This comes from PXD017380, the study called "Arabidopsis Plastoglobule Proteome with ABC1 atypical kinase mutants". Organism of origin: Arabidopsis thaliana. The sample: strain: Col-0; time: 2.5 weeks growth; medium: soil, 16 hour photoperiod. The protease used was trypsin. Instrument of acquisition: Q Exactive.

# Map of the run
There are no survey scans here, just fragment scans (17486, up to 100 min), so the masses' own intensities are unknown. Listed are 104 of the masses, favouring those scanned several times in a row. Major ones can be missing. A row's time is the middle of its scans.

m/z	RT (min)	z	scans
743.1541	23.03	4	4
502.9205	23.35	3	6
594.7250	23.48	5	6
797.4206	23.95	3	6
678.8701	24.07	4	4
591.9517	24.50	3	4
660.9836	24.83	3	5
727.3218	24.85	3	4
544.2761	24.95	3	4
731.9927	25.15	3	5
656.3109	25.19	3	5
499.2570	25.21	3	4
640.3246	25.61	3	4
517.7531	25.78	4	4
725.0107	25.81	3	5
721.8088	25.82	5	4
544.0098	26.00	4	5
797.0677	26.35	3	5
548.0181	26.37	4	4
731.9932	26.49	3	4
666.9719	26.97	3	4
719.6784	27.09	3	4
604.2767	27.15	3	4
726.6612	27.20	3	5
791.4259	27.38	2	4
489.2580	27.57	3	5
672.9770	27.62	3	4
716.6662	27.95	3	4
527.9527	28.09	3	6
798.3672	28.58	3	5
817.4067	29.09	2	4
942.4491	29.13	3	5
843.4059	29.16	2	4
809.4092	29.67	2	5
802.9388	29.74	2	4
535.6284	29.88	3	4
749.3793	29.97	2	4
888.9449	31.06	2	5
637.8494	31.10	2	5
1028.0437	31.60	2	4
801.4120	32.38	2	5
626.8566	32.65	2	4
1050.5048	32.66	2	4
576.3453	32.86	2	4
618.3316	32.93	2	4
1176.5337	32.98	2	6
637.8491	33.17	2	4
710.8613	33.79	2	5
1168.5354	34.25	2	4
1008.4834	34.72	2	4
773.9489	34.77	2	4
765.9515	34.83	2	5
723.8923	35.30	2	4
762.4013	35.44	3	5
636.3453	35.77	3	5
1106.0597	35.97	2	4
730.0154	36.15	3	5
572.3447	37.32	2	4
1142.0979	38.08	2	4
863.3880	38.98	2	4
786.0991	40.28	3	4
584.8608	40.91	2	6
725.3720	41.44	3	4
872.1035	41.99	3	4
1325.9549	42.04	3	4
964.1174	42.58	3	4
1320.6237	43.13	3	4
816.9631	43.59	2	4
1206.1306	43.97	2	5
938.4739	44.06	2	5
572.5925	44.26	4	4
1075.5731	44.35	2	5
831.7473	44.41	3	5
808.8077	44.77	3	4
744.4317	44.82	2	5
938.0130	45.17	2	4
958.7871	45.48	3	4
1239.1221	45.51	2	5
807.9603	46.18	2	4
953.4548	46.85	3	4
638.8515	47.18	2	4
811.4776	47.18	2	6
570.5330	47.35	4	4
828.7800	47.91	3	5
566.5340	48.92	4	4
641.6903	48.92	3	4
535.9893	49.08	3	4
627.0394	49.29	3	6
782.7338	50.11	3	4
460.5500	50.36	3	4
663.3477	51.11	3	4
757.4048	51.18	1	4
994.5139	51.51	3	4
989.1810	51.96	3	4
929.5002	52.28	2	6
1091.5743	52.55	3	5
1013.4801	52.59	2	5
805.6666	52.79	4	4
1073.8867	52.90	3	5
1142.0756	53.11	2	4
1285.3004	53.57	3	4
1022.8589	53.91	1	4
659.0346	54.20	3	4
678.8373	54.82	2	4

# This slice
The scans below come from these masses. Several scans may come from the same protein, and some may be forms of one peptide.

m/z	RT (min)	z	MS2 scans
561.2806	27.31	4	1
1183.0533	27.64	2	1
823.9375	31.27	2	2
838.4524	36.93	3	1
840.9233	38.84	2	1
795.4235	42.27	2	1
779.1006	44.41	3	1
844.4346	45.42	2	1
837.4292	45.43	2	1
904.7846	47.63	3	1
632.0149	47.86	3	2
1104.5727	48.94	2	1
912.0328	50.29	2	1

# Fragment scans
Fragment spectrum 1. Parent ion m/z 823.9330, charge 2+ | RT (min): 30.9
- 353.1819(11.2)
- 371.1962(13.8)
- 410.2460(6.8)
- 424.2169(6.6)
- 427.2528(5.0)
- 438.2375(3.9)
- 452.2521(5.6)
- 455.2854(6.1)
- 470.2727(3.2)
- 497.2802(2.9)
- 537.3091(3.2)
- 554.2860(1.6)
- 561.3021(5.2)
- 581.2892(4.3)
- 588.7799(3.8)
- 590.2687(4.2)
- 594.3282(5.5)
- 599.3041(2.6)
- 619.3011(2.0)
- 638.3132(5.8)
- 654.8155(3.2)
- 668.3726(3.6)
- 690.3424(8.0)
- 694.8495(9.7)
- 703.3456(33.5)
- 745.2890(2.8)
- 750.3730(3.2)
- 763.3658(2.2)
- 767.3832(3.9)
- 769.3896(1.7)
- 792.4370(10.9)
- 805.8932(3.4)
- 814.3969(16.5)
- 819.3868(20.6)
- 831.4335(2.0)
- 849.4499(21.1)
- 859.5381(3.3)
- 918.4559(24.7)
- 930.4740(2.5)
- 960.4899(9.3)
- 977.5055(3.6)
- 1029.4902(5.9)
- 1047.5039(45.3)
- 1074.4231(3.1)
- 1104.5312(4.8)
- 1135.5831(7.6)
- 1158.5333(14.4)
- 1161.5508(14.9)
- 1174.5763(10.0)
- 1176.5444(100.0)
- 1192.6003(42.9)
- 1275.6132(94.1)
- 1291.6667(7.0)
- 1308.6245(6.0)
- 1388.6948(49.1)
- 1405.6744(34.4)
Fragment annotation:
y4 590.2687
y5 703.3456
y7 930.4740
y8 1104.5312
y9 1161.5508
y10 1308.6245
y10++ 654.8155
y11 1405.6744
y12++ 767.3832
b7 831.4335
b7-NH3 814.3969
Sequence: LKPFGC(+71.04)NLLYHDR (prob. 90%)
Protein: Formate dehydrogenase, chloroplastic/mitochondrial (FDH1, Q9S7E4)

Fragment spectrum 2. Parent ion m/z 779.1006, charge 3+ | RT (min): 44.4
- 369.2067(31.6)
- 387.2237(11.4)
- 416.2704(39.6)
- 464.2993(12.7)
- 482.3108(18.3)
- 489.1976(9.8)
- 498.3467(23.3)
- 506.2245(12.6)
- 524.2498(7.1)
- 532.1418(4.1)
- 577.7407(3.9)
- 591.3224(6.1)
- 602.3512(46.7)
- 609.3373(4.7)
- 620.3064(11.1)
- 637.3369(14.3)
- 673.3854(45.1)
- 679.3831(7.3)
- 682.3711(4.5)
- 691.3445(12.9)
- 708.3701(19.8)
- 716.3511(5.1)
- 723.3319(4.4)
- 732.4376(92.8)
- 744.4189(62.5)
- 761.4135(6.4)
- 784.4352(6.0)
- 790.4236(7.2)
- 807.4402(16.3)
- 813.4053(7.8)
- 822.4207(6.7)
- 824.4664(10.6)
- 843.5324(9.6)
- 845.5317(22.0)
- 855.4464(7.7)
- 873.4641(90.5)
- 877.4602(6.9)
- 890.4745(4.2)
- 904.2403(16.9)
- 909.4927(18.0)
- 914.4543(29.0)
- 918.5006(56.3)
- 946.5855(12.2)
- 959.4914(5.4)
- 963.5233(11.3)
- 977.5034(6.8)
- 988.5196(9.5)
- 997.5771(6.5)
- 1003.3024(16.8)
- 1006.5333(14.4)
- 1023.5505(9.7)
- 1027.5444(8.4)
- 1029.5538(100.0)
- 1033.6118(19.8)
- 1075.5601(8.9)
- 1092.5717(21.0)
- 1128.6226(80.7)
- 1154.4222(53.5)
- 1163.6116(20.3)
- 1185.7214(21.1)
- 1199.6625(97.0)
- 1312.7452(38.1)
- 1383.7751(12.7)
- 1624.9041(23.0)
Fragment annotation: nothing assigned
Sequence: no confident match

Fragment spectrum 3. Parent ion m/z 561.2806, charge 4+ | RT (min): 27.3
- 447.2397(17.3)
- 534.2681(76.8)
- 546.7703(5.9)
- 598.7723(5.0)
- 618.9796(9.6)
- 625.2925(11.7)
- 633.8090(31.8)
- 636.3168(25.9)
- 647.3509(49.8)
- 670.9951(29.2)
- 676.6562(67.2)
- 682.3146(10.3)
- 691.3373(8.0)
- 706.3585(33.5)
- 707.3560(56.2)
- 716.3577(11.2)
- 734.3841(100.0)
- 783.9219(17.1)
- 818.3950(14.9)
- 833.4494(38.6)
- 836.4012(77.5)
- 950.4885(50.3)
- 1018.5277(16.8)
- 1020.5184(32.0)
Fragment annotation:
y4 447.2397
y5 534.2681
y6 647.3509
y7 734.3841
y8 833.4494
y10 1018.5277
y19+++ 676.6562
y7-H2O 716.3577
Sequence: TLSSDSDKDKFGQVSISNASR (prob. 90%)
Protein: Citrate synthase 2, peroxisomal (CSY2, Q9LXS6)

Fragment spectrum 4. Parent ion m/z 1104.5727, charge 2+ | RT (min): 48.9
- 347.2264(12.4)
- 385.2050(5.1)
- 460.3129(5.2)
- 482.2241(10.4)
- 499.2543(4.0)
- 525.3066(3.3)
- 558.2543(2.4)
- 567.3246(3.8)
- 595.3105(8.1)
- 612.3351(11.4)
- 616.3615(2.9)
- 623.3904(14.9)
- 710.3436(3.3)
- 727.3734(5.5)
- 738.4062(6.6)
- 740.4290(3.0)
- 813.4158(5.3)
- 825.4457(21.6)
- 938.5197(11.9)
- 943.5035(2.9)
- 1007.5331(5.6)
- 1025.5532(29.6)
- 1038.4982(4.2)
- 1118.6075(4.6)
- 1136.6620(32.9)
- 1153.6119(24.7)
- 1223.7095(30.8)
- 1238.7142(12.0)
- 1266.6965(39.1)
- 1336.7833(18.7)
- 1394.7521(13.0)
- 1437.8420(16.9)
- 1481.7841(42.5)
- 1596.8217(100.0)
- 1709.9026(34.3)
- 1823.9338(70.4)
Fragment annotation:
y3 347.2264
y4 460.3129
y6 738.4062
y7 825.4457
y8 938.5197
y9 1025.5532
y10 1153.6119
y11 1266.6965
y12 1394.7521
y13 1481.7841
y14 1596.8217
y15 1709.9026
y16 1823.9338
b4 385.2050
b5 499.2543
b6 612.3351
b7 727.3734
y9-H2O 1007.5331
b5-NH3 482.2241
b6-NH3 595.3105
b7-NH3 710.3436
b10-NH3 1038.4982
Sequence: DGIVNLDSQLQSLSDYLSLK (prob. 99%)
Protein: Mitochondrial outer membrane import complex protein METAXIN (MTX1, O64471)

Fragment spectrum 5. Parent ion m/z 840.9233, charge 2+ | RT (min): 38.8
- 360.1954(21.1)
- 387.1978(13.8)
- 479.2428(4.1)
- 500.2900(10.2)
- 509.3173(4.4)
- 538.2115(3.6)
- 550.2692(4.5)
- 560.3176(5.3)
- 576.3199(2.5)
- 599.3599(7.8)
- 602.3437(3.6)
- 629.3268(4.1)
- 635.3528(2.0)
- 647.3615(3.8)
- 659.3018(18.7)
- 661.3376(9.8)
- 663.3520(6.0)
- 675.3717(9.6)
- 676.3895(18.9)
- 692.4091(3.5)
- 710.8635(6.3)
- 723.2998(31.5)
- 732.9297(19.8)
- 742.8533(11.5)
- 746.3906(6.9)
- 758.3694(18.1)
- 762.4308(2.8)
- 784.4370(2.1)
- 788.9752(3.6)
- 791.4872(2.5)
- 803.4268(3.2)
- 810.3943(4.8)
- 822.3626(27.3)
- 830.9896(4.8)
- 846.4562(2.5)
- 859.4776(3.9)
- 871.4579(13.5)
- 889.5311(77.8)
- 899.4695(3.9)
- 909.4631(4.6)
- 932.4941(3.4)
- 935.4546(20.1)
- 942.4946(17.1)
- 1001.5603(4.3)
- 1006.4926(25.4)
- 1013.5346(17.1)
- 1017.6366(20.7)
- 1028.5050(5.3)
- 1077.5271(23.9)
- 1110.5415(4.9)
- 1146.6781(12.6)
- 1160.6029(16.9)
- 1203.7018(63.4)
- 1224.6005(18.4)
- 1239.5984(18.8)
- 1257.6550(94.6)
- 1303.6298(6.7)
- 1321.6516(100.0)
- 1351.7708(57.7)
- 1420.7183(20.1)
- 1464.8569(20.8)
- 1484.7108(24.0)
Fragment annotation:
y4 538.2115
y6 723.2998
y7 822.3626
y8 935.4546
y9 1006.4926
y10 1077.5271
y11 1224.6005
y12 1321.6516
y12++ 661.3376
y13 1484.7108
y13++ 742.8533
b3 360.1954
b7 746.3906
b8 859.4776
y6-CH4SO 659.3018
y7-CH4SO 758.3694
y8-CH4SO 871.4579
y9-CH4SO 942.4946
y10-CH4SO 1013.5346
y11-CH4SO 1160.6029
y12-CH4SO 1257.6550
y12-H2O 1303.6298
y12-CH4SO++ 629.3268
y13-CH4SO 1420.7183
y13-CH4SO++ 710.8635
internal PFAAI 500.2900
internal PFAAIV 599.3599
Sequence: PVYPFAAIVGQDEM(+15.99)K (prob. 99%)
Protein: Magnesium-chelatase subunit ChlI-1, chloroplastic (CHLI1, P16127) (or a close relative)

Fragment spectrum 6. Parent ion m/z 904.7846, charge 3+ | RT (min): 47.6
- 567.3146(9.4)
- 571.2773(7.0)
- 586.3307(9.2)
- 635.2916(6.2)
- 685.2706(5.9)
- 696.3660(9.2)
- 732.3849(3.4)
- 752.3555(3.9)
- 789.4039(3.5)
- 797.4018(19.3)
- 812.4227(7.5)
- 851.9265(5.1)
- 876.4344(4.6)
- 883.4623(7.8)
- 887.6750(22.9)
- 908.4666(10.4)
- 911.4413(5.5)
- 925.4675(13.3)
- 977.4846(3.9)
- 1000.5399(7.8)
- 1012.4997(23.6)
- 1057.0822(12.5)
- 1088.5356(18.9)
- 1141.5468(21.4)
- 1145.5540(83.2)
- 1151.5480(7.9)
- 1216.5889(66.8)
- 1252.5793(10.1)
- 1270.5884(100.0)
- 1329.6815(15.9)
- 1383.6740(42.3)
Fragment annotation:
y5 567.3146
y6 696.3660
y7 797.4018
y8 925.4675
y9 1088.5356
y10 1145.5540
y11 1216.5889
y12 1329.6815
b5 586.3307
b7 812.4227
b8 883.4623
b9 1012.4997
b10 1141.5468
b11 1270.5884
b12 1383.6740
b11-H2O 1252.5793
internal PEAEEE 685.2706
Sequence: LPFDLPEAEEELIAGYQTEYSGIK (prob. 98%)
Protein: NAD(P)H-quinone oxidoreductase subunit 1, chloroplastic (ndhA, Q37165)

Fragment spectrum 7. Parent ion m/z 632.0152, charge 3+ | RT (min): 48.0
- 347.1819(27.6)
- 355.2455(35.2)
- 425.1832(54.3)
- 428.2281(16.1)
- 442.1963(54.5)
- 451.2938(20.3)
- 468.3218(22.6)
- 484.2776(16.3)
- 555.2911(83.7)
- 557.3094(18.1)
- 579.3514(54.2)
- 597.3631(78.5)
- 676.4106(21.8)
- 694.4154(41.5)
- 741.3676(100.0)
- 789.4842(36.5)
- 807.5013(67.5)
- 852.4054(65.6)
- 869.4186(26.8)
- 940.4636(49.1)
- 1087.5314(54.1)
Fragment annotation:
y4 442.1963
y5 555.2911
y6 741.3676
y7 869.4186
y8 940.4636
y9 1087.5314
b4 468.3218
b5 597.3631
b6 694.4154
b7 807.5013
y4-NH3 425.1832
y7-NH3 852.4054
b4-NH3 451.2938
b5-H2O 579.3514
b6-H2O 676.4106
b7-H2O 789.4842
internal QWI 428.2281
internal PIFAQ 557.3094
Sequence: QILIEPIFAQWIQSAH (prob. 99%)
Protein: Photosystem I P700 chlorophyll a apoprotein A2 (psaB, P56767)

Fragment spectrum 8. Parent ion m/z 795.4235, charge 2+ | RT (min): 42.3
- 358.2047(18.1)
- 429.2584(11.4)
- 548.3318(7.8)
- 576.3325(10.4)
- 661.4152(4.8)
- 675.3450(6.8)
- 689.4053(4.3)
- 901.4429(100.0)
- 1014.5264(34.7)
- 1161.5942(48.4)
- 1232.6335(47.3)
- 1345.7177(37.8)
Fragment annotation:
y6 675.3450
y8 901.4429
y9 1014.5264
y10 1161.5942
y11 1232.6335
y12 1345.7177
b6 689.4053
a6 661.4152
Sequence: PFLAFLPEVQSADR (prob. 90%)
Protein: Translocon Sec61/SecY plug domain-containing protein (AN1_LOCUS2975, A0A654EF34)

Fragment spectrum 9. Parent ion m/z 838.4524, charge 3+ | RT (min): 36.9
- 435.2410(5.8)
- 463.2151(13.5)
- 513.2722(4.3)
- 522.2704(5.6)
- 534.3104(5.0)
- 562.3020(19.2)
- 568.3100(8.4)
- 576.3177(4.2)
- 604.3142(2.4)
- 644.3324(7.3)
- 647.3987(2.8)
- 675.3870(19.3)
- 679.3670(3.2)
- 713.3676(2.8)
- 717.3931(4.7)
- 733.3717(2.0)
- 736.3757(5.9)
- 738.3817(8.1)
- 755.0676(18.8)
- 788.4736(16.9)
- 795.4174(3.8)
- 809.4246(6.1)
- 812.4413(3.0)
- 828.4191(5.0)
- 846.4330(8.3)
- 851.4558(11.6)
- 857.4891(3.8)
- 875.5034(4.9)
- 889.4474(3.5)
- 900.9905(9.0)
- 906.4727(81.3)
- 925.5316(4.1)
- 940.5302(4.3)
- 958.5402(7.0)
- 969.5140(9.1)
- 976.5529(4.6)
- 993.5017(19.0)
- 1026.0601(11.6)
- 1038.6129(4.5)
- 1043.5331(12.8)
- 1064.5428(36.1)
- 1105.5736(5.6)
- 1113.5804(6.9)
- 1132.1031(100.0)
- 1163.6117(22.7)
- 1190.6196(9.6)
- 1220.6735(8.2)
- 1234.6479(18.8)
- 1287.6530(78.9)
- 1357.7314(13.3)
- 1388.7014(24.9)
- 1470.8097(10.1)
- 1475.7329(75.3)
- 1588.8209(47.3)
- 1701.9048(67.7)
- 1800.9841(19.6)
Fragment annotation:
y6 738.3817
y7 809.4246
y8 906.4727
y9 1043.5331
y9++ 522.2704
y11 1287.6530
y11++ 644.3324
y12 1388.7014
y13 1475.7329
y14 1588.8209
y15 1701.9048
y15++ 851.4558
y16 1800.9841
y16++ 900.9905
y17++ 969.5140
y18++ 1026.0601
y20++ 1132.1031
y20+++ 755.0676
b5 576.3177
b7 812.4413
b8 925.5316
b9 1038.6129
b13 1470.8097
y8-NH3 889.4474
internal PDLHV 562.3020
internal PDLHVL 675.3870
Sequence: HIPDLHVLISTPFHPAYVTAER (prob. 99%)
Protein: Formate dehydrogenase, chloroplastic/mitochondrial (FDH1, Q9S7E4)

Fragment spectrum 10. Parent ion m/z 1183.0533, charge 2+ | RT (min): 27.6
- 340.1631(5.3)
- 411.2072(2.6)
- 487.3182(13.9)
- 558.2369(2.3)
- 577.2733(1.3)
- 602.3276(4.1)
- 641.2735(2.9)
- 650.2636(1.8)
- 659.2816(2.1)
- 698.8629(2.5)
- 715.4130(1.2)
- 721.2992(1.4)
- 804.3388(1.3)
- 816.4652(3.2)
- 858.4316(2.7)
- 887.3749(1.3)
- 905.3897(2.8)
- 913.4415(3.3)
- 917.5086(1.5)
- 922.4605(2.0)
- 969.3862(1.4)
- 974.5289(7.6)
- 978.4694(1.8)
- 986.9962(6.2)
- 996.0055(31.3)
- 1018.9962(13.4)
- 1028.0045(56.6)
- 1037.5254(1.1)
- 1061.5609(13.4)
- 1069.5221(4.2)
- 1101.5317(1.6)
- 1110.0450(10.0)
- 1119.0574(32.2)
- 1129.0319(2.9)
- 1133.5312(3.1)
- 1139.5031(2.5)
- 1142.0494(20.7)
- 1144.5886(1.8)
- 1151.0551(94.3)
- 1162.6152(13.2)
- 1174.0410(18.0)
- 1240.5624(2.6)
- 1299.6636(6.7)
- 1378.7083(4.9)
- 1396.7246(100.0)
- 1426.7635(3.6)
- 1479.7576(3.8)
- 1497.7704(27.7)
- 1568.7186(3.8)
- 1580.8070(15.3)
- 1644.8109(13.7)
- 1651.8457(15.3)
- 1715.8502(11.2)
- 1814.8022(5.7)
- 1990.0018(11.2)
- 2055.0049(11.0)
Fragment annotation:
y5 602.3276
y6 715.4130
y7 816.4652
y8 917.5086
y9 974.5289
y10 1061.5609
y11 1162.6152
y12 1299.6636
y13 1396.7246
y13++ 698.8629
y14 1497.7704
y15 1644.8109
y16 1715.8502
y16++ 858.4316
y17++ 922.4605
y19 2055.0049
y19++ 1028.0045
y20++ 1101.5317
b5 650.2636
b6 721.2992
b8 969.3862
y11-H2O 1144.5886
y13-H2O 1378.7083
y14-H2O 1479.7576
y15-CH4SO 1580.8070
y16-CH4SO 1651.8457
y17-H2O++ 913.4415
y19-CH4SO++ 996.0055
y19-H2O++ 1018.9962
y20-CH4SO++ 1069.5221
b7-CH4SO 804.3388
b8-CH4SO 905.3897
b10-CH4SO 1139.5031
b17-CH4SO 1814.8022
precursor-CH4SO++ 1151.0551
precursor-H2O++ 1174.0410
internal PNQ 340.1631
internal PNQAM(+15.99) 558.2369
internal PNQAM(+15.99)T 659.2816
Sequence: YM(+15.99)PNQAM(+15.99)TPHTSGTTIDAQLR (prob. 99%)
Protein: Formate dehydrogenase, chloroplastic/mitochondrial (FDH1, Q9S7E4)

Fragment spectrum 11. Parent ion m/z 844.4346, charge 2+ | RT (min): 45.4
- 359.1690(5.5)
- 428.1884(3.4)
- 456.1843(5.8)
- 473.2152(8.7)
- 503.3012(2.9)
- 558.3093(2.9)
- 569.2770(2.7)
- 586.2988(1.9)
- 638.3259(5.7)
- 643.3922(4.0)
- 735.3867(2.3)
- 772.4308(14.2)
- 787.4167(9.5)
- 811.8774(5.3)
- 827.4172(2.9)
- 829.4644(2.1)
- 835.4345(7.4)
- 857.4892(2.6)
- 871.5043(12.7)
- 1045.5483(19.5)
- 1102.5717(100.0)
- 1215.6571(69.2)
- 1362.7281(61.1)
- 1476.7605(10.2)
Fragment annotation:
y6 643.3922
y7 772.4308
y8 871.5043
y9 1045.5483
y10 1102.5717
y11 1215.6571
y12 1362.7281
y13 1476.7605
y14++ 787.4167
b4 473.2152
b5 586.2988
b4-NH3 456.1843
b5-NH3 569.2770
a5 558.3093
precursor-H2O++ 835.4345
Sequence: NPNFLGC(+71.04)VENALGIR (prob. 90%)
Protein: Formate dehydrogenase, chloroplastic/mitochondrial (FDH1, Q9S7E4)

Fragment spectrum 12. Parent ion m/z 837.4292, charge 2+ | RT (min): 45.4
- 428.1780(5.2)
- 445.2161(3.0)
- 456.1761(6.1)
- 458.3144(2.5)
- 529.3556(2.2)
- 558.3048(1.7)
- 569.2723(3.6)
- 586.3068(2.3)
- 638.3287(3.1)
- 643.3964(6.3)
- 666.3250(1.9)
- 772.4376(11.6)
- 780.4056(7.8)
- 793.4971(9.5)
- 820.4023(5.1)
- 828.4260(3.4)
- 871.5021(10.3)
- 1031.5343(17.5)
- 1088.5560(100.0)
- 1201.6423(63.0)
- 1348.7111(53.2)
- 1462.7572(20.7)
Relative to scan 11, the neutral mass is about 14.01 Da lighter. The peaks in common include that scan's b5, y6, y7 and y8. Moved by the same mass: scan 11's y9 to 1031.5343, y10 to 1088.5560, y11 to 1201.6423, y12 to 1348.7111, y13 to 1462.7572.
Fragment annotation:
y4 458.3144
y5 529.3556
y6 643.3964
y7 772.4376
y8 871.5021
y9 1031.5343
y10 1088.5560
y11 1201.6423
y12 1348.7111
y13 1462.7572
y14++ 780.4056
b5 586.3068
b5-NH3 569.2723
a5 558.3048
precursor-H2O++ 828.4260
Sequence: NPNFLGC(+57.02)VENALGIR (prob. 99%)
Protein: Formate dehydrogenase, chloroplastic/mitochondrial (FDH1, Q9S7E4)

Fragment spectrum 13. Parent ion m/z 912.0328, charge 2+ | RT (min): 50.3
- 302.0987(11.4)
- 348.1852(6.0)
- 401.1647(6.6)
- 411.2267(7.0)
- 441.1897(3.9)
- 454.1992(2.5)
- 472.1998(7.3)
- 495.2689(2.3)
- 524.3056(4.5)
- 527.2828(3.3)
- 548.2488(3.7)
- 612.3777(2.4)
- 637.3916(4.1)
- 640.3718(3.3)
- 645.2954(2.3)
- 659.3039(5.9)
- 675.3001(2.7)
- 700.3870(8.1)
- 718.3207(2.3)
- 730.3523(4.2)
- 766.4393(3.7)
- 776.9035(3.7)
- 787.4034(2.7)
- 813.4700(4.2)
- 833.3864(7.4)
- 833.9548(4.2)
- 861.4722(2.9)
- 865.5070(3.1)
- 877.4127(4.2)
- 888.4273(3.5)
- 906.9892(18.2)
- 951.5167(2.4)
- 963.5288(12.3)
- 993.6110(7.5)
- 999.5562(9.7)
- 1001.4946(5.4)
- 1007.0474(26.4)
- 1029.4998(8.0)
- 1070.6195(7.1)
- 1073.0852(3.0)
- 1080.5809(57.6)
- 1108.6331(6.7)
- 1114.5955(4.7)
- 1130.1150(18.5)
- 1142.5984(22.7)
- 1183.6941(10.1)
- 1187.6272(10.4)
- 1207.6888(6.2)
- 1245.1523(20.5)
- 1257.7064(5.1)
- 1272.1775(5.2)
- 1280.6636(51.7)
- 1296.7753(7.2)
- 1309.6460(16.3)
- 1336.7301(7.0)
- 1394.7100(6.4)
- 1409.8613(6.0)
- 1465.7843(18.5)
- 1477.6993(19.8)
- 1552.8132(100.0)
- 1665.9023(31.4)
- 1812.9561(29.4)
Fragment annotation:
y6 700.3870
y7 813.4700
y10 1070.6195
y11 1183.6941
y12 1296.7753
y13 1409.8613
b6 527.2828
b7 640.3718
Sequence: GADAVLLIASVLPDLDIK (prob. 90%)
Protein: indole-3-glycerol-phosphate synthase (AT9943_LOCUS21613, A0A7G2FGM4)

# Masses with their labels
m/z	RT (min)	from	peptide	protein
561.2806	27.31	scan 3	TLSSDSDKDKFGQVSISNASR	CSY2
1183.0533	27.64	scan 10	YM(+15.99)PNQAM(+15.99)TPHTSGTTIDAQLR	FDH1
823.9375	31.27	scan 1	LKPFGC(+71.04)NLLYHDR	FDH1
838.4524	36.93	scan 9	HIPDLHVLISTPFHPAYVTAER	FDH1
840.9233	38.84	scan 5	PVYPFAAIVGQDEM(+15.99)K	CHLI1 (or a close relative)
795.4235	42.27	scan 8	PFLAFLPEVQSADR	Translocon Sec61/SecY plug domain-containing protein (A0A654EF34)
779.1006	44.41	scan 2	no label	-
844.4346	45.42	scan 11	NPNFLGC(+71.04)VENALGIR	FDH1
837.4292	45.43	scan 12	NPNFLGC(+57.02)VENALGIR	FDH1
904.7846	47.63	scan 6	LPFDLPEAEEELIAGYQTEYSGIK	ndhA
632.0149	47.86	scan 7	QILIEPIFAQWIQSAH	psaB
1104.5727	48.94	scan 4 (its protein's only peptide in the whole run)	DGIVNLDSQLQSLSDYLSLK	MTX1 (rests on one peptide)
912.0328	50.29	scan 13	GADAVLLIASVLPDLDIK	indole-3-glycerol-phosphate synthase (A0A7G2FGM4)

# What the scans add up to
- Scans 1, 9, 10, 11 and 12: 4 peptides of Formate dehydrogenase, chloroplastic/mitochondrial (FDH1, Q9S7E4). These scans cover residues 52-66, 92-113, 216-228 and 329-349 of its 384 residues.